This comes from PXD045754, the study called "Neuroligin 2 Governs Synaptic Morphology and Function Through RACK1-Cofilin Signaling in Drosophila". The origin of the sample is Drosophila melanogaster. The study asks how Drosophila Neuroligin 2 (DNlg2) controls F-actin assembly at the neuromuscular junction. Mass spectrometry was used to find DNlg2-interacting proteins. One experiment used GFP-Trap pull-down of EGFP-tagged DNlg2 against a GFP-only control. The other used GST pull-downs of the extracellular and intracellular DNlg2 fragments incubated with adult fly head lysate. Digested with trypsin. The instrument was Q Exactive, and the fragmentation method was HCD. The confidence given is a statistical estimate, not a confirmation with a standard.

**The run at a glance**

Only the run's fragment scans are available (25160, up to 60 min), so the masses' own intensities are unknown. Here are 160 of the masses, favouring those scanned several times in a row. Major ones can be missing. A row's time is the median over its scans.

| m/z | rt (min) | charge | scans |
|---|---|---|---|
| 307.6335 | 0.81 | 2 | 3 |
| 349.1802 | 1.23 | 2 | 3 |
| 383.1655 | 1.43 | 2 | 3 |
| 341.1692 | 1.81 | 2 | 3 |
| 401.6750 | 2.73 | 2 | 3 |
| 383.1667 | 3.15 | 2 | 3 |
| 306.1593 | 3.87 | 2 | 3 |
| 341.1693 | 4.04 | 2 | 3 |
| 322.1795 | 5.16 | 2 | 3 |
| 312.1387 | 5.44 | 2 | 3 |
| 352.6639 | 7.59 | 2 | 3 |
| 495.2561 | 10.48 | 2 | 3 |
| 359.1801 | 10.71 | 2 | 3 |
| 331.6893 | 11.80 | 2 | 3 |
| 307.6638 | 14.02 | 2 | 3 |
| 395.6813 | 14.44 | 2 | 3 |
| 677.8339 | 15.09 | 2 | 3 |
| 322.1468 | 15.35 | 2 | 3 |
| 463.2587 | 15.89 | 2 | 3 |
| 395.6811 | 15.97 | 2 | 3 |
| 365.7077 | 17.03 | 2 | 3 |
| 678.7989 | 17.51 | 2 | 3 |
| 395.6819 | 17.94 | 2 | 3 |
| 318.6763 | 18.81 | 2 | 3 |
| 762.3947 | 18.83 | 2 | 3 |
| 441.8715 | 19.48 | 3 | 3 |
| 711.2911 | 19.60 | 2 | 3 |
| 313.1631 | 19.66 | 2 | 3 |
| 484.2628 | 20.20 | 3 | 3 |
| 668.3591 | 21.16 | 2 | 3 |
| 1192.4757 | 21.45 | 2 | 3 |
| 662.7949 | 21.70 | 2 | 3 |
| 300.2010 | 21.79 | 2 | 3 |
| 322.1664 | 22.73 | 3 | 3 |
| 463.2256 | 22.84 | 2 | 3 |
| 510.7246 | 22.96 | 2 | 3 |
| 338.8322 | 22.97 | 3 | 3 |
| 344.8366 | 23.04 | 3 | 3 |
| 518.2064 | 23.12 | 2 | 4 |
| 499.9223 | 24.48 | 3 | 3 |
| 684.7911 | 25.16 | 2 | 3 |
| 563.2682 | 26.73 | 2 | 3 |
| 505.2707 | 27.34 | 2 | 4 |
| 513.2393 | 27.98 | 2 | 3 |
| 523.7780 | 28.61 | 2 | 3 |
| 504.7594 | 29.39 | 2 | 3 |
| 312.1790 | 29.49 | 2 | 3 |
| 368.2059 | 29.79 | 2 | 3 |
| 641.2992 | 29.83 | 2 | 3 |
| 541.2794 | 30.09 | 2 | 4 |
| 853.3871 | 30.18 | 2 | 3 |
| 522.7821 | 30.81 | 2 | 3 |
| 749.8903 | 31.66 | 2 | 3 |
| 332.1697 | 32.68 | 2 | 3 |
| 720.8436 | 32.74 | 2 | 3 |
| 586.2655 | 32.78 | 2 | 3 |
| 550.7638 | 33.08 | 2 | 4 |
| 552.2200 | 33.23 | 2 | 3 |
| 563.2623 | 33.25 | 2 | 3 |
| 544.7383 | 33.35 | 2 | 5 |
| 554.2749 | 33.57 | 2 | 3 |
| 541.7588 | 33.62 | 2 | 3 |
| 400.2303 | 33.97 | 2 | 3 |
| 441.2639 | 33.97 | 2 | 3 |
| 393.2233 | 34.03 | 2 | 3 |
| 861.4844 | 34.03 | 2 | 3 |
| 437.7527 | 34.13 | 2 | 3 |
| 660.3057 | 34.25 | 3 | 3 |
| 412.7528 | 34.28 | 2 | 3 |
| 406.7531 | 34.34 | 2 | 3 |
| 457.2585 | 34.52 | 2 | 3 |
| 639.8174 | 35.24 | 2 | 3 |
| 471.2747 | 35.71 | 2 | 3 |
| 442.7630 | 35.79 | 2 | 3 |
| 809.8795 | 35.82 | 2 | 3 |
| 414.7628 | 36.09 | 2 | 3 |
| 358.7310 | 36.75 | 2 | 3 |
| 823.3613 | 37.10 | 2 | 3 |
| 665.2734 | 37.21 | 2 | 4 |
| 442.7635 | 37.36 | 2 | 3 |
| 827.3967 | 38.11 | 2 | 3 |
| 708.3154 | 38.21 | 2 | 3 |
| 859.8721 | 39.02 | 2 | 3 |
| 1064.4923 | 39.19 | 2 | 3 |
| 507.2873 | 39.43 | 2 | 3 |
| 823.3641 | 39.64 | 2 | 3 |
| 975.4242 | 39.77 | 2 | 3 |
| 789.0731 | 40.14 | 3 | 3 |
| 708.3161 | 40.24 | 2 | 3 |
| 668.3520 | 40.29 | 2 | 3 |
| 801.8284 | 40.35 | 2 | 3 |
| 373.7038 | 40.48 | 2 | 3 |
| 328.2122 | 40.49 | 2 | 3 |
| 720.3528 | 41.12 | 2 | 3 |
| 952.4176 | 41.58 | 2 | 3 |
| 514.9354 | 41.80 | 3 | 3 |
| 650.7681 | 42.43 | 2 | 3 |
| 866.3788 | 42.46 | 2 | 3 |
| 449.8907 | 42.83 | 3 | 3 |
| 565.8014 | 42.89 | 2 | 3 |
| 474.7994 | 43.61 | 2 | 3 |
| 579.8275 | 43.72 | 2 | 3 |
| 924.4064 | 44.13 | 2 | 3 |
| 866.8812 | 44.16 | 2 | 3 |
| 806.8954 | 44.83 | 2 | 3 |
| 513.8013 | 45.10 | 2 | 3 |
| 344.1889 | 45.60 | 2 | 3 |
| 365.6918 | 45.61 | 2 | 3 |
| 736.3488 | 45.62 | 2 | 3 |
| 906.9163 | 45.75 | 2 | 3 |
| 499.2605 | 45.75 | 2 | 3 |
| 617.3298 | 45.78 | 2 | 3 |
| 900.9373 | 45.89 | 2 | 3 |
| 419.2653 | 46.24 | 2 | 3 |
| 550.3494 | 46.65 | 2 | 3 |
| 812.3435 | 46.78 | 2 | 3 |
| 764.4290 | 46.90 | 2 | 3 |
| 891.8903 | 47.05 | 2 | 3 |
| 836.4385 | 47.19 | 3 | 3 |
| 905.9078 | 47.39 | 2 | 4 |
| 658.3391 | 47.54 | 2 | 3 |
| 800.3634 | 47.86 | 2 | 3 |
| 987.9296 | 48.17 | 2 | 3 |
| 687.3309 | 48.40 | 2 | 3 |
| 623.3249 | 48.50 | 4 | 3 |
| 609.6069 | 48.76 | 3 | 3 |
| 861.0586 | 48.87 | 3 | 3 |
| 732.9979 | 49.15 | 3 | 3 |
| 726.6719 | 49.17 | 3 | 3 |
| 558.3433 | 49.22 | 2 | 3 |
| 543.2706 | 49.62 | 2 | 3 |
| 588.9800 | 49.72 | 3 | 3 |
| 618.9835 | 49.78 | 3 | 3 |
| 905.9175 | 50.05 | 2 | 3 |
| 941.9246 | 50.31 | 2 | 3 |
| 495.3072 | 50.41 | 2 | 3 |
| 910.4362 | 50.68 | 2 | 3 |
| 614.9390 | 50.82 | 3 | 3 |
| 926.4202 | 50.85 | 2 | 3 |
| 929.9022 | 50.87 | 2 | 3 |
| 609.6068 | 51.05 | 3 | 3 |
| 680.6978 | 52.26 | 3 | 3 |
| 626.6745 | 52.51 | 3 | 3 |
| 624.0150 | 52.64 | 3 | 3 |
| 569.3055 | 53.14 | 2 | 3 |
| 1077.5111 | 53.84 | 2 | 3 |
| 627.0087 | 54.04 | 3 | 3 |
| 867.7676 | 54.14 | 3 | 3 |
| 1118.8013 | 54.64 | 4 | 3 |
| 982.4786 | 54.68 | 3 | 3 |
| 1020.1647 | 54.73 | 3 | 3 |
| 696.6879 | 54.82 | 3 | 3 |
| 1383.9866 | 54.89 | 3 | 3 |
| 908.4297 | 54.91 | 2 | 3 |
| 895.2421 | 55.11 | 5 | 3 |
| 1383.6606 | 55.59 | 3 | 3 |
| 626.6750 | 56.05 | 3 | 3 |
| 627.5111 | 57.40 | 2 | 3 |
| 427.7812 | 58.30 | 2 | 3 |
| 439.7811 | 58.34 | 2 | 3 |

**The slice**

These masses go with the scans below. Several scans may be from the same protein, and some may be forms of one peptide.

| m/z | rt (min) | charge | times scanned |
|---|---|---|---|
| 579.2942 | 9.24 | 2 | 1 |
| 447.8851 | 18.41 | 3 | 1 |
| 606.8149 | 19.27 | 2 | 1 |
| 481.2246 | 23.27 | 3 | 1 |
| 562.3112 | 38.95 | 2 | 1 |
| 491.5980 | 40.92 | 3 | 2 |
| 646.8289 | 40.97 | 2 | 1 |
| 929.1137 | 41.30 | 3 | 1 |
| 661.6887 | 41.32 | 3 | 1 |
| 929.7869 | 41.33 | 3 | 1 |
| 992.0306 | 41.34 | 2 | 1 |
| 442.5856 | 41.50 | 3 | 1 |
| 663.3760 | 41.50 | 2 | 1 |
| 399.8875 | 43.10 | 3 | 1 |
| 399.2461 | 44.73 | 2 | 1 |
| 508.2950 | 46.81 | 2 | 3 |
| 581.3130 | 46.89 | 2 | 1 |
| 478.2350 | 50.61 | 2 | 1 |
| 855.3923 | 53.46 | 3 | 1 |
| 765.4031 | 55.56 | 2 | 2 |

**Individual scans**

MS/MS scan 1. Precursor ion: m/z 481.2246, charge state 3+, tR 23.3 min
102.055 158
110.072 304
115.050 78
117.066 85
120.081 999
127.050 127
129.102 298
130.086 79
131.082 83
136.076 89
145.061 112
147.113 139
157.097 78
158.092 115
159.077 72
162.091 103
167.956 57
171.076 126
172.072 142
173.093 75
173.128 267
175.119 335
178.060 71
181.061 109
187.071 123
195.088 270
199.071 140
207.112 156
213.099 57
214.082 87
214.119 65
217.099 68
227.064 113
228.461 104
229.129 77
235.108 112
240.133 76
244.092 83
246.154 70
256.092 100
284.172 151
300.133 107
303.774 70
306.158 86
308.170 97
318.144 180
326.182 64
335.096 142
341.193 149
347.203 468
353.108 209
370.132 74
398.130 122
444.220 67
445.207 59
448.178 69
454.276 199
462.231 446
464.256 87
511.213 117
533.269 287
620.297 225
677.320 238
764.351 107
Proposed sequence: FSTVGGESGSADTAR
Probability correct: 0.99
Close rivals: none close
From: Catalase (Cat, P17336)
Peak labels:
102.055 158 imm E
110.072 304 ?
115.050 78 internal GG
117.066 85 internal SG-CO
120.081 999 imm F
127.050 127 internal SG-H2O
129.102 298 internal VG-CO
130.086 79 ?
131.082 83 internal SA-CO
136.076 89 ?
145.061 112 internal SG
147.113 139 ?
157.097 78 internal VG
158.092 115 y1-NH3
159.077 72 internal SA
162.091 103 ?
167.956 57 ?
171.076 126 ?
172.072 142 ?
173.093 75 internal TA
173.128 267 ?
175.119 335 y1
178.060 71 ?
181.061 109 ?
187.071 123 internal GE
195.088 270 ?
199.071 140 ?
207.112 156 a2
213.099 57 ?
214.082 87 ?
214.119 65 internal VGG
217.099 68 b2-H2O
227.064 113 ?
228.461 104 ?
229.129 77 y2-NH3
235.108 112 b2
240.133 76 ?
244.092 83 internal GGE
246.154 70 y2
256.092 100 ?
284.172 151 ?
300.133 107 ?
303.774 70 ?
306.158 86 ?
308.170 97 ?
318.144 180 b3-H2O
326.182 64 ?
335.096 142 ?
341.193 149 ?
347.203 468 y3
353.108 209 ?
370.132 74 ?
398.130 122 ?
444.220 67 y4-H2O
445.207 59 y4-NH3
448.178 69 ?
454.276 199 ?
462.231 446 y4
464.256 87 ?
511.213 117 ?
533.269 287 y5
620.297 225 y6
677.320 238 y7
764.351 107 y8

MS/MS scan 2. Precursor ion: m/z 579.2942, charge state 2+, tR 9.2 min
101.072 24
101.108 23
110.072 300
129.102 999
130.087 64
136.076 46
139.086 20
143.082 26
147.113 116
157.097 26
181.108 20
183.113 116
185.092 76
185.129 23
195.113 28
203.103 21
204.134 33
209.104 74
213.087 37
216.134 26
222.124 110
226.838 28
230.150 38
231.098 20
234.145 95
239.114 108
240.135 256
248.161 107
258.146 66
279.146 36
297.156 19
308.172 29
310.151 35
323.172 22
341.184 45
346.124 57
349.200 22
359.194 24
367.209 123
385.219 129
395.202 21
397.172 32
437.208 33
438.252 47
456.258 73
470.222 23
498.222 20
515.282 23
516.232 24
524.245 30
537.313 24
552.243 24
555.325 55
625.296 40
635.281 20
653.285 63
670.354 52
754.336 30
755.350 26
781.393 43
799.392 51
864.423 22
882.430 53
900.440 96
Proposed sequence: EKTEDVAHTK
Probability correct: 0.99
Close rivals: none close
From: Isocitrate dehydrogenase (NAD(+)) 3 non-catalytic subunit gamma, isoform A (Idh3g, Q8MT18)
Peak labels:
101.072 24 ?
101.108 23 imm K
110.072 300 imm H
129.102 999 y1-H2O
130.087 64 y1-NH3
136.076 46 ?
139.086 20 ?
143.082 26 ?
147.113 116 y1
157.097 26 ?
181.108 20 internal AH-CO
183.113 116 ?
185.092 76 ?
185.129 23 ?
195.113 28 ?
203.103 21 internal TE-CO
204.134 33 ?
209.104 74 internal AH
213.087 37 internal TE-H2O
216.134 26 ?
222.124 110 ?
226.838 28 ?
230.150 38 a2
231.098 20 internal TE
234.145 95 ?
239.114 108 internal HT
240.135 256 b2-H2O
248.161 107 y2
258.146 66 b2
279.146 36 ?
297.156 19 ?
308.172 29 internal VAH
310.151 35 internal AHT
323.172 22 ?
341.184 45 b3-H2O
346.124 57 internal TED
349.200 22 ?
359.194 24 b3
367.209 123 y3-H2O
385.219 129 y3
395.202 21 ?
397.172 32 ?
437.208 33 ?
438.252 47 y4-H2O
456.258 73 y4
470.222 23 b4-H2O
498.222 20 ?
515.282 23 ?
516.232 24 ?
524.245 30 ?
537.313 24 y5-H2O
552.243 24 ?
555.325 55 y5
625.296 40 ?
635.281 20 ?
653.285 63 ?
670.354 52 y6
754.336 30 ?
755.350 26 b7-H2O
781.393 43 y7-H2O
799.392 51 y7
864.423 22 ?
882.430 53 y8-H2O
900.440 96 y8

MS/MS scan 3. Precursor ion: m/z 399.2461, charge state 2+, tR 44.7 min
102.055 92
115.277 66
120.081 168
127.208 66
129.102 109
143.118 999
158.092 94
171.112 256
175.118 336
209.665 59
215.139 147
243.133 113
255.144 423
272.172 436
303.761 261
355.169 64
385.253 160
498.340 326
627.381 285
Proposed sequence: GLEIIPR
Probability correct: 0.99
Close rivals: none close
From: T-complex protein 1 subunit eta (CCT7, Q9VHL2)
Peak labels:
102.055 92 imm E
115.277 66 ?
120.081 168 ?
127.208 66 ?
129.102 109 ?
143.118 999 a2
158.092 94 y1-NH3
171.112 256 b2
175.118 336 y1
209.665 59 ?
215.139 147 internal LE-CO
243.133 113 internal LE
255.144 423 y2-NH3
272.172 436 y2
303.761 261 ?
355.169 64 ?
385.253 160 y3
498.340 326 y4
627.381 285 y5

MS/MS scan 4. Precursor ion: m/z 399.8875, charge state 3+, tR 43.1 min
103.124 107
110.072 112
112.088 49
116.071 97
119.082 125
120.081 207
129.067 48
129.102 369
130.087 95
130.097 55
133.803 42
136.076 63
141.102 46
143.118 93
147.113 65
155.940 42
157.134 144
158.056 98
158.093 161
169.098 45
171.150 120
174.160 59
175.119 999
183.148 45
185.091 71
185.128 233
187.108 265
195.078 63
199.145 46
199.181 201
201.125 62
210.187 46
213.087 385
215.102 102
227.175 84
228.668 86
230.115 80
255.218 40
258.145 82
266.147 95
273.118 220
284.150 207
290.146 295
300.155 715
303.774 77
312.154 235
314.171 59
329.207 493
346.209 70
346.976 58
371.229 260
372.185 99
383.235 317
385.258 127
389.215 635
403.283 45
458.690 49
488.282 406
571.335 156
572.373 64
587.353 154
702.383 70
Proposed sequence: IADVPDVVVDR
Probability correct: 0.99
Close rivals: none close
From: Isoform A of Calcium-transporting ATPase sarcoplasmic/endoplasmic reticulum type (SERCA, P22700-2)
Peak labels:
103.124 107 ?
110.072 112 ?
112.088 49 imm R-NH3
116.071 97 ?
119.082 125 ?
120.081 207 ?
129.067 48 ?
129.102 369 ?
130.087 95 ?
130.097 55 ?
133.803 42 ?
136.076 63 ?
141.102 46 ?
143.118 93 ?
147.113 65 ?
155.940 42 ?
157.134 144 a2
158.056 98 ?
158.093 161 y1-NH3
169.098 45 ?
171.150 120 internal VV-CO
174.160 59 ?
175.119 999 y1
183.148 45 ?
185.091 71 internal PD-CO
185.128 233 b2
187.108 265 internal DV-CO
195.078 63 ?
199.145 46 internal VV
199.181 201 ?
201.125 62 ?
210.187 46 ?
213.087 385 internal PD
215.102 102 internal DV
227.175 84 ?
228.668 86 ?
230.115 80 ?
255.218 40 ?
258.145 82 ?
266.147 95 ?
273.118 220 y2-NH3
284.150 207 ?
290.146 295 y2
300.155 715 b3
303.774 77 ?
312.154 235 internal DVP
314.171 59 internal DVV
329.207 493 ?
346.209 70 ?
346.976 58 ?
371.229 260 ?
372.185 99 y3-NH3
383.235 317 ?
385.258 127 ?
389.215 635 y3
403.283 45 ?
458.690 49 ?
488.282 406 y4
571.335 156 ?
572.373 64 ?
587.353 154 y5
702.383 70 y6

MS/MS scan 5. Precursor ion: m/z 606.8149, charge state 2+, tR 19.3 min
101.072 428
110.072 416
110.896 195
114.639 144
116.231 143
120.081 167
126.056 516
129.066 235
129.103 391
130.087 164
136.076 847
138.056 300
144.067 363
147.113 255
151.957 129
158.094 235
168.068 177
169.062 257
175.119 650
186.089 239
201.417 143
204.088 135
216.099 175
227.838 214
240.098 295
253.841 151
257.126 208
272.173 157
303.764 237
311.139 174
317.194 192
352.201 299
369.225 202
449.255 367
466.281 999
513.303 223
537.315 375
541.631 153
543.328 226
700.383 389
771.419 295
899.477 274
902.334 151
Proposed sequence: GQQQAYAPPPR
Probability correct: 0.90
Close rivals: none close
From: Cuticular protein 97Eb (Cpr97Eb, Q9VB81)
Peak labels:
101.072 428 imm Q
110.072 416 ?
110.896 195 ?
114.639 144 ?
116.231 143 ?
120.081 167 ?
126.056 516 ?
129.066 235 ?
129.103 391 ?
130.087 164 ?
136.076 847 imm Y
138.056 300 ?
144.067 363 ?
147.113 255 ?
151.957 129 ?
158.094 235 a2
168.068 177 ?
169.062 257 b2-NH3
175.119 650 y1
186.089 239 b2
201.417 143 ?
204.088 135 ?
216.099 175 ?
227.838 214 ?
240.098 295 ?
253.841 151 ?
257.126 208 internal QQ
272.173 157 y2
303.764 237 ?
311.139 174 ?
317.194 192 ?
352.201 299 y3-NH3
369.225 202 y3
449.255 367 y4-NH3
466.281 999 y4
513.303 223 ?
537.315 375 y5
541.631 153 ?
543.328 226 ?
700.383 389 y6
771.419 295 y7
899.477 274 y8
902.334 151 ?

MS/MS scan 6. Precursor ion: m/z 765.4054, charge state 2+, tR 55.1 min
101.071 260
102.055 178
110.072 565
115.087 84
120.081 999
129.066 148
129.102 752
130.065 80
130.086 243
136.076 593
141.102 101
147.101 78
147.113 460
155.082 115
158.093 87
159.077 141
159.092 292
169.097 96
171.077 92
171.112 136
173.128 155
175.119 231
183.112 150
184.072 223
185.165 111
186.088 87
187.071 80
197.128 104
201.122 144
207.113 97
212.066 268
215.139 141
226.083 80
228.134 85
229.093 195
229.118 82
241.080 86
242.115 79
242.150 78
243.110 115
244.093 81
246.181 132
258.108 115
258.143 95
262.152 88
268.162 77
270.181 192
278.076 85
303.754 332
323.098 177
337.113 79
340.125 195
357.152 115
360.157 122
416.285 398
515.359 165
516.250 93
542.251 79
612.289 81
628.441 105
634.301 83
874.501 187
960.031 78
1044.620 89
Proposed sequence: NNQEGLDMLVGLVK
Probability correct: 0.99
Close rivals: none close
From: Glutathione S transferase E11, isoform A (GstE11, Q7JVZ8)
Peak labels:
101.071 260 imm Q
102.055 178 imm E
110.072 565 ?
115.087 84 ?
120.081 999 ?
129.066 148 ?
129.102 752 y1-H2O
130.065 80 ?
130.086 243 y1-NH3
136.076 593 ?
141.102 101 ?
147.101 78 ?
147.113 460 y1
155.082 115 ?
158.093 87 ?
159.077 141 ?
159.092 292 ?
169.097 96 ?
171.077 92 ?
171.112 136 ?
173.128 155 ?
175.119 231 ?
183.112 150 ?
184.072 223 ?
185.165 111 ?
186.088 87 ?
187.071 80 ?
197.128 104 ?
201.122 144 ?
207.113 97 ?
212.066 268 b2-NH3
215.139 141 ?
226.083 80 ?
228.134 85 ?
229.093 195 b2
229.118 82 ?
241.080 86 ?
242.115 79 ?
242.150 78 ?
243.110 115 ?
244.093 81 ?
246.181 132 y2
258.108 115 ?
258.143 95 ?
262.152 88 ?
268.162 77 ?
270.181 192 internal LVG
278.076 85 ?
303.754 332 ?
323.098 177 ?
337.113 79 ?
340.125 195 b3-NH3
357.152 115 b3
360.157 122 internal LDM
416.285 398 y4
515.359 165 y5
516.250 93 ?
542.251 79 ?
612.289 81 ?
628.441 105 y6
634.301 83 ?
874.501 187 y8
960.031 78 ?
1044.620 89 y10

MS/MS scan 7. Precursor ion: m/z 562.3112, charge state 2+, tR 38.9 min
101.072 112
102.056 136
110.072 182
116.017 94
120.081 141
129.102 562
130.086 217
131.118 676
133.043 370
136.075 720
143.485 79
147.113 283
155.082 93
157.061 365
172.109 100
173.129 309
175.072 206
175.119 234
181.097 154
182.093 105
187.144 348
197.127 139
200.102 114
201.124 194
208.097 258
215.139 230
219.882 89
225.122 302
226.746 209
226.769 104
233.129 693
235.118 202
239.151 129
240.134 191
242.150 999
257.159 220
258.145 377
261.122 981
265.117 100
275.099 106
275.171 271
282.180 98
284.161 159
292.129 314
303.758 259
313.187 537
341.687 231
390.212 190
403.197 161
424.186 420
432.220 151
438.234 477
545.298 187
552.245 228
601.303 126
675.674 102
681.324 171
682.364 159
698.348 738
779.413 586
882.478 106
Proposed sequence: IQALPYYQK
Probability correct: 0.99
Close rivals: none close
From: Glutathione S transferase E11, isoform A (GstE11, Q7JVZ8)
Peak labels:
101.072 112 imm Q
102.056 136 ?
110.072 182 ?
116.017 94 ?
120.081 141 ?
129.102 562 y1-H2O
130.086 217 y1-NH3
131.118 676 ?
133.043 370 ?
136.075 720 imm Y
143.485 79 ?
147.113 283 y1
155.082 93 ?
157.061 365 ?
172.109 100 ?
173.129 309 ?
175.072 206 ?
175.119 234 ?
181.097 154 ?
182.093 105 ?
187.144 348 ?
197.127 139 ?
200.102 114 ?
201.124 194 ?
208.097 258 ?
215.139 230 ?
219.882 89 ?
225.122 302 b2-NH3
226.746 209 ?
226.769 104 ?
233.129 693 ?
235.118 202 ?
239.151 129 ?
240.134 191 ?
242.150 999 b2
257.159 220 y2-H2O
258.145 377 y2-NH3
261.122 981 ?
265.117 100 ?
275.099 106 ?
275.171 271 y2
282.180 98 internal ALP
284.161 159 ?
292.129 314 ?
303.758 259 ?
313.187 537 b3
341.687 231 ?
390.212 190 ?
403.197 161 ?
424.186 420 internal PYY
432.220 151 ?
438.234 477 y3
545.298 187 ?
552.245 228 internal PYYQ
601.303 126 y4
675.674 102 ?
681.324 171 y5-NH3
682.364 159 ?
698.348 738 y5
779.413 586 ?
882.478 106 y7

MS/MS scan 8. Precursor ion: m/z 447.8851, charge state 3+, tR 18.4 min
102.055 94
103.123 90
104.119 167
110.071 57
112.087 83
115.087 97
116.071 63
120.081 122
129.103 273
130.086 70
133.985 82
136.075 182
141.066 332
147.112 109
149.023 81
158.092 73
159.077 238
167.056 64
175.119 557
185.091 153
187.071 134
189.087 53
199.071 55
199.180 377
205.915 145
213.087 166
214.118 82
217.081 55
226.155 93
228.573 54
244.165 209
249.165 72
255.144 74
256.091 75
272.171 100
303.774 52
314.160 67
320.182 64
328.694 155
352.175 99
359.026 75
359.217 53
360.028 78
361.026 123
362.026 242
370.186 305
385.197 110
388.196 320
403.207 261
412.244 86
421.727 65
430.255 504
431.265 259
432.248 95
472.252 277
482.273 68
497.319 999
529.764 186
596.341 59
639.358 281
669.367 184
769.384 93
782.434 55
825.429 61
Proposed sequence: ADPDTGEPIRDR
Probability correct: 0.99
Close rivals: none close
From: long-chain-fatty-acid--CoA ligase (Fatp1, E1JHE4)
Peak labels:
102.055 94 imm E
103.123 90 ?
104.119 167 ?
110.071 57 ?
112.087 83 imm R-NH3
115.087 97 ?
116.071 63 ?
120.081 122 ?
129.103 273 ?
130.086 70 ?
133.985 82 ?
136.075 182 ?
141.066 332 ?
147.112 109 ?
149.023 81 ?
158.092 73 y1-NH3
159.077 238 a2
167.056 64 ?
175.119 557 y1
185.091 153 ?
187.071 134 b2
189.087 53 ?
199.071 55 ?
199.180 377 ?
205.915 145 ?
213.087 166 ?
214.118 82 ?
217.081 55 ?
226.155 93 ?
228.573 54 ?
244.165 209 ?
249.165 72 ?
255.144 74 ?
256.091 75 ?
272.171 100 ?
303.774 52 ?
314.160 67 ?
320.182 64 y5-NH3^2
328.694 155 y5^2
352.175 99 ?
359.026 75 ?
359.217 53 ?
360.028 78 ?
361.026 123 ?
362.026 242 ?
370.186 305 ?
385.197 110 ?
388.196 320 ?
403.207 261 ?
412.244 86 ?
421.727 65 y7^2
430.255 504 ?
431.265 259 ?
432.248 95 ?
472.252 277 y8^2
482.273 68 internal PIRD
497.319 999 ?
529.764 186 y9^2
596.341 59 ?
639.358 281 y5-NH3
669.367 184 ?
769.384 93 ?
782.434 55 ?
825.429 61 ?

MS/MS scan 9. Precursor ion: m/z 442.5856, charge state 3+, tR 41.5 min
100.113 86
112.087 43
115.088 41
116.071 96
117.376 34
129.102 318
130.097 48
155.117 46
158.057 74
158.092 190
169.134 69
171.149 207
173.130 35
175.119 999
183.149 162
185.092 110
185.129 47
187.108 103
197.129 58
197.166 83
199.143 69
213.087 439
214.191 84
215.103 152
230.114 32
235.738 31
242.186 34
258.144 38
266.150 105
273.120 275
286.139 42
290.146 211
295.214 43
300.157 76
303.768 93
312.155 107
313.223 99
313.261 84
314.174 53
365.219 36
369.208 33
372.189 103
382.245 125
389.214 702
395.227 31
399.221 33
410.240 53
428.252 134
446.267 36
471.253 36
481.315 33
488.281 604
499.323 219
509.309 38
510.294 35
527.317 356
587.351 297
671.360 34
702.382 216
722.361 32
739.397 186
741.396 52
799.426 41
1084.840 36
Relative to scan 4, the neutral mass is about 128.09 Da heavier. Shared peaks include that scan's y1, y2, y3, y4, y5 and y6. Moved by the same mass: that scan's b2 to 313.22 (b3 here), b3 to 428.25 (b4 here).
Proposed sequence: KIADVPDVVVDR
Probability correct: 0.99
Close rivals: none close
From: Isoform A of Calcium-transporting ATPase sarcoplasmic/endoplasmic reticulum type (SERCA, P22700-2)
Peak labels:
100.113 86 ?
112.087 43 imm R-NH3
115.088 41 ?
116.071 96 ?
117.376 34 ?
129.102 318 ?
130.097 48 ?
155.117 46 ?
158.057 74 ?
158.092 190 y1-NH3
169.134 69 internal VP-CO
171.149 207 internal VV-CO
173.130 35 ?
175.119 999 y1
183.149 162 ?
185.092 110 internal PD-CO
185.129 47 internal IA
187.108 103 internal DV-CO
197.129 58 internal VP
197.166 83 ?
199.143 69 internal VV
213.087 439 internal PD
214.191 84 a2
215.103 152 internal DV
230.114 32 ?
235.738 31 ?
242.186 34 b2
258.144 38 ?
266.150 105 ?
273.120 275 y2-NH3
286.139 42 internal ADV
290.146 211 y2
295.214 43 b3-H2O
300.157 76 internal IAD
303.768 93 ?
312.155 107 internal DVP
313.223 99 b3
313.261 84 ?
314.174 53 ?
365.219 36 ?
369.208 33 ?
372.189 103 y3-NH3
382.245 125 ?
389.214 702 y3
395.227 31 ?
399.221 33 internal IADV
410.240 53 b4-H2O
428.252 134 b4
446.267 36 ?
471.253 36 y4-NH3
481.315 33 ?
488.281 604 y4
499.323 219 a5
509.309 38 b5-H2O
510.294 35 b5-NH3
527.317 356 b5
587.351 297 y5
671.360 34 ?
702.382 216 y6
722.361 32 ?
739.397 186 b7
741.396 52 ?
799.426 41 y7
1084.840 36 ?

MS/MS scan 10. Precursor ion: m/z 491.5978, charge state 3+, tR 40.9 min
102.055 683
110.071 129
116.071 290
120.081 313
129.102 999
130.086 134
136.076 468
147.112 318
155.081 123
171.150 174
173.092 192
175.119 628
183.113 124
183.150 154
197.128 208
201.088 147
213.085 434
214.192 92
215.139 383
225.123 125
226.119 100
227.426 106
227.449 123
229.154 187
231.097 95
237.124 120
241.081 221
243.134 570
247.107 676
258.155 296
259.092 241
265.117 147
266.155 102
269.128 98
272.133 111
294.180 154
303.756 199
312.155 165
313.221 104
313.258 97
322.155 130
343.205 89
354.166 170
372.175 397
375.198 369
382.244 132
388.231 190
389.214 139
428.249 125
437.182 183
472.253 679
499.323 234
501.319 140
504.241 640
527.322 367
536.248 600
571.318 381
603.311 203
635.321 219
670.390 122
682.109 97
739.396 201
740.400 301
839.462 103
Compared with scan 9, the neutral mass is about 147.04 Da heavier. Shared peaks include that scan's b3, b4, b5 and b7. Shifted by that mass: that scan's y1 to 322.16 (y2 here), y2 to 437.18 (y3 here), y3 to 536.25 (y4 here), y4 to 635.32 (y5 here).
Proposed sequence: KIADVPDVVVDRM[Oxidation]
Probability correct: 0.90
Close rivals: none close
From: Isoform A of Calcium-transporting ATPase sarcoplasmic/endoplasmic reticulum type (SERCA, P22700-2)
Peak labels:
102.055 683 y1-CH4SO
110.071 129 ?
116.071 290 ?
120.081 313 ?
129.102 999 ?
130.086 134 ?
136.076 468 ?
147.112 318 ?
155.081 123 ?
171.150 174 ?
173.092 192 ?
175.119 628 ?
183.113 124 ?
183.150 154 ?
197.128 208 ?
201.088 147 ?
213.085 434 ?
214.192 92 a2
215.139 383 ?
225.123 125 ?
226.119 100 ?
227.426 106 ?
227.449 123 ?
229.154 187 ?
231.097 95 ?
237.124 120 ?
241.081 221 ?
243.134 570 ?
247.107 676 ?
258.155 296 y2-CH4SO
259.092 241 ?
265.117 147 ?
266.155 102 ?
269.128 98 ?
272.133 111 ?
294.180 154 ?
303.756 199 ?
312.155 165 ?
313.221 104 b3
313.258 97 ?
322.155 130 y2
343.205 89 ?
354.166 170 ?
372.175 397 ?
375.198 369 ?
382.244 132 ?
388.231 190 ?
389.214 139 ?
428.249 125 b4
437.182 183 y3
472.253 679 y4-CH4SO
499.323 234 a5
501.319 140 ?
504.241 640 ?
527.322 367 b5
536.248 600 y4
571.318 381 y5-CH4SO
603.311 203 ?
635.321 219 y5
670.390 122 y6-CH4SO
682.109 97 ?
739.396 201 b7
740.400 301 ?
839.462 103 ?

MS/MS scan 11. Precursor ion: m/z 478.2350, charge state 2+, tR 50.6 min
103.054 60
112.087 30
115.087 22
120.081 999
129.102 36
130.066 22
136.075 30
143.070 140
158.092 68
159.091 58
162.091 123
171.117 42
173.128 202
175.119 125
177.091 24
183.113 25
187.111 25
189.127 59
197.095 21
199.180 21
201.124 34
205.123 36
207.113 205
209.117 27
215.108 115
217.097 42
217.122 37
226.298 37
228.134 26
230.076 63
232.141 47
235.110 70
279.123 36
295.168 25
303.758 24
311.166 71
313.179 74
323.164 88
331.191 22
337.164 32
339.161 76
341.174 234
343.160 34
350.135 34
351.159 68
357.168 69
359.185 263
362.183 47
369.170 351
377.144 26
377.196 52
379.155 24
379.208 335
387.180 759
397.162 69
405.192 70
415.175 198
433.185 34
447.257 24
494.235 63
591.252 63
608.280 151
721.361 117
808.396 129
Proposed sequence: FSLNDFGR
Probability correct: 0.99
Close rivals: none close
From: Cuticular protein 97Eb (Cpr97Eb, Q9VB81)
Peak labels:
103.054 60 ?
112.087 30 imm R-NH3
115.087 22 ?
120.081 999 imm F
129.102 36 ?
130.066 22 ?
136.075 30 ?
143.070 140 ?
158.092 68 y1-NH3
159.091 58 ?
162.091 123 ?
171.117 42 ?
173.128 202 ?
175.119 125 y1
177.091 24 ?
183.113 25 ?
187.111 25 ?
189.127 59 ?
197.095 21 ?
199.180 21 ?
201.124 34 ?
205.123 36 ?
207.113 205 a2
209.117 27 ?
215.108 115 ?
217.097 42 b2-H2O
217.122 37 ?
226.298 37 ?
228.134 26 ?
230.076 63 ?
232.141 47 y2
235.110 70 b2
279.123 36 ?
295.168 25 ?
303.758 24 ?
311.166 71 ?
313.179 74 ?
323.164 88 ?
331.191 22 ?
337.164 32 ?
339.161 76 ?
341.174 234 ?
343.160 34 internal LND
350.135 34 ?
351.159 68 ?
357.168 69 ?
359.185 263 ?
362.183 47 y3-NH3
369.170 351 ?
377.144 26 internal NDF
377.196 52 ?
379.155 24 ?
379.208 335 y3
387.180 759 ?
397.162 69 ?
405.192 70 ?
415.175 198 ?
433.185 34 ?
447.257 24 ?
494.235 63 y4
591.252 63 y5-NH3
608.280 151 y5
721.361 117 y6
808.396 129 y7

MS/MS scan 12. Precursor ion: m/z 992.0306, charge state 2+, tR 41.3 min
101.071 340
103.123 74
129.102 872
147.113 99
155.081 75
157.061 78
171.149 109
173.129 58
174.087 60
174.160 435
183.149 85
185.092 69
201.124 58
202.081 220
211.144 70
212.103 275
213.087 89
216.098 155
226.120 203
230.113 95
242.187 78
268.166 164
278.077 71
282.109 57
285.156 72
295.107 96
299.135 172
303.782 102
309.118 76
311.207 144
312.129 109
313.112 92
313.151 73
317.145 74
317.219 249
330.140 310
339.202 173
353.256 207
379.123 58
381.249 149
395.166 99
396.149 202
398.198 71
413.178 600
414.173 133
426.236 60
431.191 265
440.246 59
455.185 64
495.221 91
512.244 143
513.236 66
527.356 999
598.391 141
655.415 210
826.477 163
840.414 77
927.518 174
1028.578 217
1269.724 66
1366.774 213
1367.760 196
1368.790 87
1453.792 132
Proposed sequence: NSQTVSPGAITTGNGAPIGIK
Probability correct: 0.99
Close rivals: none close
From: Catalase (Cat, P17336)
Peak labels:
101.071 340 imm Q
103.123 74 ?
129.102 872 y1-H2O
147.113 99 y1
155.081 75 internal PG
157.061 78 ?
171.149 109 ?
173.129 58 internal TV-CO
174.087 60 a2
174.160 435 ?
183.149 85 internal PI-CO
185.092 69 internal SP
201.124 58 internal TV
202.081 220 b2
211.144 70 internal PI
212.103 275 internal QT-H2O
213.087 89 ?
216.098 155 internal SQ
226.120 203 internal PGA
230.113 95 internal QT
242.187 78 y2-H2O
268.166 164 internal PIG
278.077 71 ?
282.109 57 ?
285.156 72 ?
295.107 96 ?
299.135 172 internal SQT-H2O
303.782 102 ?
309.118 76 ?
311.207 144 ?
312.129 109 b3-H2O
313.112 92 b3-NH3
313.151 73 internal SPGA
317.145 74 internal SQT
317.219 249 y3
330.140 310 b3
339.202 173 internal PGAI
353.256 207 ?
379.123 58 ?
381.249 149 internal PIGI
395.166 99 ?
396.149 202 ?
398.198 71 ?
413.178 600 b4-H2O
414.173 133 ?
426.236 60 ?
431.191 265 b4
440.246 59 ?
455.185 64 ?
495.221 91 ?
512.244 143 b5-H2O
513.236 66 b5-NH3
527.356 999 y5
598.391 141 y6
655.415 210 y7
826.477 163 y9
840.414 77 ?
927.518 174 y10
1028.578 217 y11
1269.724 66 y14
1366.774 213 y15
1367.760 196 ?
1368.790 87 ?
1453.792 132 y16

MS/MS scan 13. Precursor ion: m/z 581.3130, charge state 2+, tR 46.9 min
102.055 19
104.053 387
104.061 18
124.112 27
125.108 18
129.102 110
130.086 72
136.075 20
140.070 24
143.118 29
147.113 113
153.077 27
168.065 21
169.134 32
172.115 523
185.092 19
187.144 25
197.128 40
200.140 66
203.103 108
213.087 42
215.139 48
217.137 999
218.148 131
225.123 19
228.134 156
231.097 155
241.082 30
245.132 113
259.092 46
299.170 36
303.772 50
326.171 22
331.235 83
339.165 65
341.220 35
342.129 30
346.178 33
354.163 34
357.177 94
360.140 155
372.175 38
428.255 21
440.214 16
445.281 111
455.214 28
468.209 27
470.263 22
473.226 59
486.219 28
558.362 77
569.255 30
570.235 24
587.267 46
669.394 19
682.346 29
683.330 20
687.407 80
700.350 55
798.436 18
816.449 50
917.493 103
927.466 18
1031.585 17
Proposed sequence: MLTEELNLAK
Probability correct: 0.99
Close rivals: none close
From: Catalase (Cat, P17336)
Peak labels:
102.055 19 imm E
104.053 387 imm M
104.061 18 ?
124.112 27 ?
125.108 18 ?
129.102 110 y1-H2O
130.086 72 y1-NH3
136.075 20 ?
140.070 24 ?
143.118 29 ?
147.113 113 y1
153.077 27 ?
168.065 21 ?
169.134 32 ?
172.115 523 ?
185.092 19 ?
187.144 25 internal LT-CO
197.128 40 internal LT-H2O
200.140 66 y2-H2O
203.103 108 internal TE-CO
213.087 42 internal TE-H2O
215.139 48 internal LT
217.137 999 a2
218.148 131 y2
225.123 19 ?
228.134 156 internal LN
231.097 155 internal TE
241.082 30 internal EE-H2O
245.132 113 b2
259.092 46 internal EE
299.170 36 internal NLA
303.772 50 ?
326.171 22 ?
331.235 83 y3
339.165 65 internal ELN-H2O
341.220 35 internal LNL
342.129 30 internal TEE-H2O
346.178 33 b3
354.163 34 internal EEL-H2O
357.177 94 internal ELN
360.140 155 internal TEE
372.175 38 internal EEL
428.255 21 y4-NH3
440.214 16 ?
445.281 111 y4
455.214 28 ?
468.209 27 ?
470.263 22 internal ELNL
473.226 59 internal LTEE
486.219 28 internal EELN
558.362 77 y5
569.255 30 ?
570.235 24 ?
587.267 46 ?
669.394 19 y6-H2O
682.346 29 ?
683.330 20 ?
687.407 80 y6
700.350 55 ?
798.436 18 y7-H2O
816.449 50 y7
917.493 103 y8
927.466 18 ?
1031.585 17 ?

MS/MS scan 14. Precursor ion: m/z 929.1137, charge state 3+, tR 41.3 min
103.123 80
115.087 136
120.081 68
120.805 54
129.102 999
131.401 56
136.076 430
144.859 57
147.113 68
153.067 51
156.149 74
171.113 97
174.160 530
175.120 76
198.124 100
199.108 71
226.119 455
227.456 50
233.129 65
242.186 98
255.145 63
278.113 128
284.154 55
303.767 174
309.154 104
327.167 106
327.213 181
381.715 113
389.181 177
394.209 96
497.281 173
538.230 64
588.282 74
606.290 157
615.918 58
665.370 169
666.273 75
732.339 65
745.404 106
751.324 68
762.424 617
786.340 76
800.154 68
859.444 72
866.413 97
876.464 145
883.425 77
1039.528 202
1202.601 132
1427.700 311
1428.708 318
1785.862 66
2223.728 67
Proposed sequence: QPAPQTPYYNPTPQYYNPPAPQPR
Probability correct: 0.90
Close rivals: none close
From: Cuticular protein 97Eb (Cpr97Eb, Q9VB81)
Peak labels:
103.123 80 ?
115.087 136 ?
120.081 68 ?
120.805 54 ?
129.102 999 ?
131.401 56 ?
136.076 430 imm Y
144.859 57 ?
147.113 68 ?
153.067 51 ?
156.149 74 ?
171.113 97 internal TP-CO
174.160 530 ?
175.120 76 y1
198.124 100 a2
199.108 71 internal TP
226.119 455 b2
227.456 50 ?
233.129 65 ?
242.186 98 ?
255.145 63 y2-NH3
278.113 128 internal YN
284.154 55 ?
303.767 174 ?
309.154 104 internal NPP
327.167 106 internal PQT
327.213 181 ?
381.715 113 y7^2
389.181 177 internal PQY
394.209 96 b4
497.281 173 y4
538.230 64 internal PYYN
588.282 74 ?
606.290 157 b6-NH3
615.918 58 ?
665.370 169 y6
666.273 75 ?
732.339 65 ?
745.404 106 ?
751.324 68 ?
762.424 617 y7
786.340 76 ?
800.154 68 ?
859.444 72 y8-NH3
866.413 97 ?
876.464 145 y8
883.425 77 b8
1039.528 202 y9
1202.601 132 y10
1427.700 311 y12
1428.708 318 y12 M+1
1785.862 66 ?
2223.728 67 ?

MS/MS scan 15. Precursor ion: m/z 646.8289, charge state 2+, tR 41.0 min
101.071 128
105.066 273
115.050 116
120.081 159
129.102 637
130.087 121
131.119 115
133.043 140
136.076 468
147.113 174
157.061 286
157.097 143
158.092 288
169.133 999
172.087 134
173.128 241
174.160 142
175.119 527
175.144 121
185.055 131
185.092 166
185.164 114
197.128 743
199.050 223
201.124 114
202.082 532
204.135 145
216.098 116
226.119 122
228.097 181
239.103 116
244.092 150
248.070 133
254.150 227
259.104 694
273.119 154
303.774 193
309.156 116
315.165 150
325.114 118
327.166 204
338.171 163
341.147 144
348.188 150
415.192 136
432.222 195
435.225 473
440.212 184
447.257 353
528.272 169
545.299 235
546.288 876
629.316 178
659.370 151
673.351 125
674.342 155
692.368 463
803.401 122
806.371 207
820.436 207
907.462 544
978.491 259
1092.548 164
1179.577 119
Proposed sequence: LSNASQFLQER
Probability correct: 0.90
Close rivals: none close
From: Catalase (Cat, P17336)
Peak labels:
101.071 128 imm Q
105.066 273 ?
115.050 116 ?
120.081 159 imm F
129.102 637 ?
130.087 121 ?
131.119 115 ?
133.043 140 ?
136.076 468 ?
147.113 174 ?
157.061 286 ?
157.097 143 ?
158.092 288 y1-NH3
169.133 999 ?
172.087 134 ?
173.128 241 a2
174.160 142 ?
175.119 527 y1
175.144 121 ?
185.055 131 ?
185.092 166 ?
185.164 114 ?
197.128 743 ?
199.050 223 ?
201.124 114 b2
202.082 532 ?
204.135 145 ?
216.098 116 ?
226.119 122 ?
228.097 181 ?
239.103 116 ?
244.092 150 ?
248.070 133 ?
254.150 227 ?
259.104 694 ?
273.119 154 internal SNA
303.774 193 ?
309.156 116 ?
315.165 150 b3
325.114 118 ?
327.166 204 ?
338.171 163 y5-NH3^2
341.147 144 ?
348.188 150 ?
415.192 136 y3-NH3
432.222 195 y3
435.225 473 ?
440.212 184 ?
447.257 353 ?
528.272 169 y4-NH3
545.299 235 y4
546.288 876 ?
629.316 178 ?
659.370 151 ?
673.351 125 ?
674.342 155 ?
692.368 463 y5
803.401 122 y6-NH3
806.371 207 ?
820.436 207 y6
907.462 544 y7
978.491 259 y8
1092.548 164 y9
1179.577 119 y10

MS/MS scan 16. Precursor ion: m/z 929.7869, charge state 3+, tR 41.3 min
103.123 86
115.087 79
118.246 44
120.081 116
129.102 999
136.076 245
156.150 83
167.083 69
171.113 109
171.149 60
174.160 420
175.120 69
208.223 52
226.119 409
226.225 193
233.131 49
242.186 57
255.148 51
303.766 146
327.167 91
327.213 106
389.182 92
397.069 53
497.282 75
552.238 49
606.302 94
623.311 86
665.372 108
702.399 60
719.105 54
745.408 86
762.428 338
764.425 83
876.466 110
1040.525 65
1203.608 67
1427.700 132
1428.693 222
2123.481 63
Proposed sequence: QPAPQTPYYNPTPQYYNPPAPQPR via the M+2 peak
Probability correct: 0.85
Close rivals: none of these (0.15)
From: Cuticular protein 97Eb (Cpr97Eb, Q9VB81)
Peak labels:
103.123 86 ?
115.087 79 ?
118.246 44 ?
120.081 116 ?
129.102 999 ?
136.076 245 imm Y
156.150 83 ?
167.083 69 ?
171.113 109 ?
171.149 60 ?
174.160 420 ?
175.120 69 y1
208.223 52 ?
226.119 409 b2
226.225 193 ?
233.131 49 ?
242.186 57 ?
255.148 51 y2-NH3
303.766 146 ?
327.167 91 internal PQT
327.213 106 ?
389.182 92 internal PQY
397.069 53 ?
497.282 75 y4
552.238 49 ?
606.302 94 ?
623.311 86 b6
665.372 108 y6
702.399 60 ?
719.105 54 ?
745.408 86 y7-NH3
762.428 338 y7
764.425 83 ?
876.466 110 y8
1040.525 65 ?
1203.608 67 ?
1427.700 132 y12
1428.693 222 y12 M+1
2123.481 63 ?

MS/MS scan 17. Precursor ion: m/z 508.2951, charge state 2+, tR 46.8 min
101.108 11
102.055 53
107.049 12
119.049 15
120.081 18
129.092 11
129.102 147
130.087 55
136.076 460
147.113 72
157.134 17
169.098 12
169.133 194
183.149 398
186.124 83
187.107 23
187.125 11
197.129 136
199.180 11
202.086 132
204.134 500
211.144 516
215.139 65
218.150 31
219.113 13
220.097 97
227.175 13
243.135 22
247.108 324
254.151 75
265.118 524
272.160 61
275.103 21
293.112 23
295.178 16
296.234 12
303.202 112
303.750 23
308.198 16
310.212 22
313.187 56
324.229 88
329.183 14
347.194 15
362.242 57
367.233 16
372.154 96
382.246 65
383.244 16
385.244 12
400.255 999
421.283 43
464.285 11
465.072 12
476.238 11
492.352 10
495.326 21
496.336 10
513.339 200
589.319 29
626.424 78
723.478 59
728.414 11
Proposed sequence: EYPLIPVGK
Probability correct: 0.99
Close rivals: none close
From: Catalase (Cat, P17336)
Peak labels:
101.108 11 imm K
102.055 53 a1
107.049 12 ?
119.049 15 ?
120.081 18 ?
129.092 11 ?
129.102 147 y1-H2O
130.087 55 y1-NH3
136.076 460 imm Y
147.113 72 y1
157.134 17 ?
169.098 12 ?
169.133 194 internal PV-CO
183.149 398 internal PL-CO
186.124 83 y2-H2O
187.107 23 y2-NH3
187.125 11 y2-H2O M+1
197.129 136 internal PV
199.180 11 internal LI-CO
202.086 132 ?
204.134 500 y2
211.144 516 internal PL
215.139 65 ?
218.150 31 ?
219.113 13 ?
220.097 97 ?
227.175 13 internal LI
243.135 22 ?
247.108 324 ?
254.151 75 internal PVG
265.118 524 a2
272.160 61 ?
275.103 21 b2-H2O
293.112 23 b2
295.178 16 ?
296.234 12 ?
303.202 112 y3
303.750 23 ?
308.198 16 ?
310.212 22 internal IPV
313.187 56 ?
324.229 88 internal PLI
329.183 14 ?
347.194 15 ?
362.242 57 y7^2
367.233 16 internal IPVG
372.154 96 b3-H2O
382.246 65 y4-H2O
383.244 16 ?
385.244 12 ?
400.255 999 y4
421.283 43 internal PLIP
464.285 11 ?
465.072 12 ?
476.238 11 ?
492.352 10 ?
495.326 21 ?
496.336 10 ?
513.339 200 y5
589.319 29 ?
626.424 78 y6
723.478 59 y7
728.414 11 ?

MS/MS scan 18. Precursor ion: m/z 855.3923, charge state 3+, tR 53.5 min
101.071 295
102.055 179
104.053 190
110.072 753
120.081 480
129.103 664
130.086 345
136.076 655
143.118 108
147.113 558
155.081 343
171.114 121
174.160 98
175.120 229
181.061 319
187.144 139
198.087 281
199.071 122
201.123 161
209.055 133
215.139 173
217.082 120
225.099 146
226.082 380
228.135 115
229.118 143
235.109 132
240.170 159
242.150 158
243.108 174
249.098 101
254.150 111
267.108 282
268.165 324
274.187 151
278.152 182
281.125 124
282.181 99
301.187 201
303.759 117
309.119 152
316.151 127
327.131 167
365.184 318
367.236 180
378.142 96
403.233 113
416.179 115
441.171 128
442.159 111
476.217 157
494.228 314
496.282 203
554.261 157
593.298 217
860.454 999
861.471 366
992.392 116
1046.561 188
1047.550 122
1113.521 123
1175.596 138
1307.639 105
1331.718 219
Proposed sequence: QNTDGEYAMLEHESVPGIVESMK
Probability correct: 0.90
Close rivals: none close
From: Isocitrate dehydrogenase (NAD(+)) 3 non-catalytic subunit gamma, isoform A (Idh3g, Q8MT18)
Peak labels:
101.071 295 a1
102.055 179 imm E
104.053 190 imm M
110.072 753 imm H
120.081 480 ?
129.103 664 y1-H2O
130.086 345 y1-NH3
136.076 655 imm Y
143.118 108 internal GI-CO
147.113 558 y1
155.081 343 internal PG
171.114 121 internal GI
174.160 98 ?
175.120 229 ?
181.061 319 ?
187.144 139 ?
198.087 281 ?
199.071 122 internal TD-H2O
201.123 161 internal VE-CO
209.055 133 ?
215.139 173 ?
217.082 120 internal TD
225.099 146 b2-H2O
226.082 380 b2-NH3
228.135 115 ?
229.118 143 internal VE
235.109 132 internal YA
240.170 159 ?
242.150 158 ?
243.108 174 b2
249.098 101 internal EH-H2O
254.150 111 internal VPG
267.108 282 internal EH
268.165 324 internal PGI
274.187 151 ?
278.152 182 y2
281.125 124 ?
282.181 99 ?
301.187 201 ?
303.759 117 ?
309.119 152 ?
316.151 127 internal ESV
327.131 167 b3-NH3
365.184 318 y3
367.236 180 internal VPGI
378.142 96 ?
403.233 113 ?
416.179 115 ?
441.171 128 b4-H2O
442.159 111 b4-NH3
476.217 157 y4-H2O
494.228 314 y4
496.282 203 ?
554.261 157 ?
593.298 217 y5
860.454 999 y8
861.471 366 ?
992.392 116 ?
1046.561 188 y10
1047.550 122 ?
1113.521 123 ?
1175.596 138 y11
1307.639 105 ?
1331.718 219 ?

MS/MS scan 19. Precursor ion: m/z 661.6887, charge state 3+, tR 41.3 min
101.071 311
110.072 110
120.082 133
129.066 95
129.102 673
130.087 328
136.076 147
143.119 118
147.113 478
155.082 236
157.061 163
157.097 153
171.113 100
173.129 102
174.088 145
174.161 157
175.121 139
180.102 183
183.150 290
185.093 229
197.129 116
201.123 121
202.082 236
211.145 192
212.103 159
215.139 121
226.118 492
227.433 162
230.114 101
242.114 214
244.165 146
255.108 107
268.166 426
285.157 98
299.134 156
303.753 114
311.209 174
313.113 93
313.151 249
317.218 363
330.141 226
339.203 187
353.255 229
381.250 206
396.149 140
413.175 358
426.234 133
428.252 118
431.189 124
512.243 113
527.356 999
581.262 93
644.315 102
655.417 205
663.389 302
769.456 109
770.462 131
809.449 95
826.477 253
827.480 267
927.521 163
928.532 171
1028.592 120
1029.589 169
The same neutral mass as scan 12, in a different charge state and at about the same time. Recurring here: that scan's b3, b4, y1, y3, y5, y7, y9 and y10.
Proposed sequence: NSQTVSPGAITTGNGAPIGIK
Probability correct: 0.99
Close rivals: none close
From: Catalase (Cat, P17336)
Peak labels:
101.071 311 imm Q
110.072 110 ?
120.082 133 ?
129.066 95 ?
129.102 673 y1-H2O
130.087 328 y1-NH3
136.076 147 ?
143.119 118 ?
147.113 478 y1
155.082 236 ?
157.061 163 ?
157.097 153 ?
171.113 100 ?
173.129 102 ?
174.088 145 a2
174.161 157 ?
175.121 139 ?
180.102 183 ?
183.150 290 ?
185.093 229 ?
197.129 116 ?
201.123 121 ?
202.082 236 b2
211.145 192 ?
212.103 159 ?
215.139 121 ?
226.118 492 internal PGA
227.433 162 ?
230.114 101 ?
242.114 214 internal SPG
244.165 146 ?
255.108 107 ?
268.166 426 internal PIG
285.157 98 ?
299.134 156 ?
303.753 114 ?
311.209 174 ?
313.113 93 b3-NH3
313.151 249 internal SPGA
317.218 363 y3
330.141 226 b3
339.203 187 internal PGAI
353.255 229 ?
381.250 206 internal PIGI
396.149 140 ?
413.175 358 b4-H2O
426.234 133 ?
428.252 118 ?
431.189 124 b4
512.243 113 b5-H2O
527.356 999 y5
581.262 93 ?
644.315 102 ?
655.417 205 y7
663.389 302 ?
769.456 109 y8
770.462 131 ?
809.449 95 y9-NH3
826.477 253 y9
827.480 267 y9 M+1
927.521 163 y10
928.532 171 y10 M+1
1028.592 120 ?
1029.589 169 ?

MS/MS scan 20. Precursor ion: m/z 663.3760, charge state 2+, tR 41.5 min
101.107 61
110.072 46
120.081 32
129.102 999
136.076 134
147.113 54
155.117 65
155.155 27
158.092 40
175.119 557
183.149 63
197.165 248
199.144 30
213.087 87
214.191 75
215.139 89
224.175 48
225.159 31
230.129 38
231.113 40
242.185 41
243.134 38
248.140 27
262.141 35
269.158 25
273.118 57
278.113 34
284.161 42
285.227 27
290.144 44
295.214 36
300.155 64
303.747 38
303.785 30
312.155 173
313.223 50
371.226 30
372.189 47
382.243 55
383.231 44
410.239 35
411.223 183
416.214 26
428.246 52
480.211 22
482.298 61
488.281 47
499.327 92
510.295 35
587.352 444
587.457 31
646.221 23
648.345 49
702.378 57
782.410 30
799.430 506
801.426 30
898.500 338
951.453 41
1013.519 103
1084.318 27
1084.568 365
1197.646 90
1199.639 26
Same neutral mass as scan 9, at another charge and at about the same time. Shared peaks include that scan's b3, b4, y1, y2, y4, y5, y6 and y7.
Proposed sequence: KIADVPDVVVDR
Probability correct: 0.99
Close rivals: none close
From: Isoform A of Calcium-transporting ATPase sarcoplasmic/endoplasmic reticulum type (SERCA, P22700-2)
Peak labels:
101.107 61 a1
110.072 46 ?
120.081 32 ?
129.102 999 ?
136.076 134 ?
147.113 54 ?
155.117 65 ?
155.155 27 ?
158.092 40 y1-NH3
175.119 557 y1
183.149 63 ?
197.165 248 ?
199.144 30 internal VV
213.087 87 internal PD
214.191 75 a2
215.139 89 ?
224.175 48 b2-H2O
225.159 31 b2-NH3
230.129 38 ?
231.113 40 ?
242.185 41 b2
243.134 38 ?
248.140 27 ?
262.141 35 ?
269.158 25 ?
273.118 57 y2-NH3
278.113 34 ?
284.161 42 ?
285.227 27 a3
290.144 44 y2
295.214 36 b3-H2O
300.155 64 internal IAD
303.747 38 ?
303.785 30 ?
312.155 173 internal DVP
313.223 50 b3
371.226 30 ?
372.189 47 y3-NH3
382.243 55 ?
383.231 44 ?
410.239 35 b4-H2O
411.223 183 b4-NH3
416.214 26 ?
428.246 52 b4
480.211 22 ?
482.298 61 ?
488.281 47 y4
499.327 92 ?
510.295 35 b5-NH3
587.352 444 y5
587.457 31 ?
646.221 23 ?
648.345 49 ?
702.378 57 y6
782.410 30 y7-NH3
799.430 506 y7
801.426 30 ?
898.500 338 y8
951.453 41 ?
1013.519 103 y9
1084.318 27 ?
1084.568 365 y10
1197.646 90 y11
1199.639 26 ?

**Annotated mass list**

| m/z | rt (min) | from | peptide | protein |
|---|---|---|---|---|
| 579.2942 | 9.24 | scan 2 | EKTEDVAHTK | Idh3g |
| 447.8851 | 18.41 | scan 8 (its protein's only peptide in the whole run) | ADPDTGEPIRDR | Fatp1 (rests on one peptide) |
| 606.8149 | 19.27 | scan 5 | GQQQAYAPPPR | Cpr97Eb |
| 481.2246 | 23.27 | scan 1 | FSTVGGESGSADTAR | Cat |
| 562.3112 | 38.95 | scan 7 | IQALPYYQK | GstE11 |
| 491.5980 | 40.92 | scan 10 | KIADVPDVVVDRM[Oxidation] | SERCA |
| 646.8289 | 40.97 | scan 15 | LSNASQFLQER | Cat |
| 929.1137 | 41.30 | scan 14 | QPAPQTPYYNPTPQYYNPPAPQPR | Cpr97Eb |
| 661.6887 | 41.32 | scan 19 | NSQTVSPGAITTGNGAPIGIK | Cat |
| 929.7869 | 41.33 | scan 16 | QPAPQTPYYNPTPQYYNPPAPQPR via the M+2 peak | Cpr97Eb |
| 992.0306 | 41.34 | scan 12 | NSQTVSPGAITTGNGAPIGIK | Cat |
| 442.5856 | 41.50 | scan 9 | KIADVPDVVVDR | SERCA |
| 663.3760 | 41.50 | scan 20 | KIADVPDVVVDR | SERCA |
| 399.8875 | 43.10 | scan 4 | IADVPDVVVDR | SERCA |
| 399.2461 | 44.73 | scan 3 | GLEIIPR | CCT7 |
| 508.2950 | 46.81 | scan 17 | EYPLIPVGK | Cat |
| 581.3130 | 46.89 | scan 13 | MLTEELNLAK | Cat |
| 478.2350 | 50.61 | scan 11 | FSLNDFGR | Cpr97Eb |
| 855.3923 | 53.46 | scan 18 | QNTDGEYAMLEHESVPGIVESMK | Idh3g |
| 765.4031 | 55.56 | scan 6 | NNQEGLDMLVGLVK | GstE11 |

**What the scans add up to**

- Scans 1, 12, 13, 15, 17 and 19: 5 peptides of Catalase (Cat, P17336). These scans cover residues 16-36, 111-125, 305-313, 468-478 and 493-502 of its 506 residues.
- Scans 2 and 18: 2 peptides of Isocitrate dehydrogenase (NAD(+)) 3 non-catalytic subunit gamma, isoform A (Idh3g, Q8MT18). These scans cover residues 28-37 and 171-193 of its 402 residues.
- Scans 4, 9, 10 and 20: 3 peptides of Isoform A of Calcium-transporting ATPase sarcoplasmic/endoplasmic reticulum type (SERCA, P22700-2). These scans cover residues 990-1002 of its 1002 residues.
- Scans 5, 11, 14 and 16: 3 peptides of Cuticular protein 97Eb (Cpr97Eb, Q9VB81). These scans cover residues 146-188 of its 235 residues.
- Scans 6 and 7: 2 peptides of Glutathione S transferase E11, isoform A (GstE11, Q7JVZ8). These scans cover residues 194-216 of its 225 residues.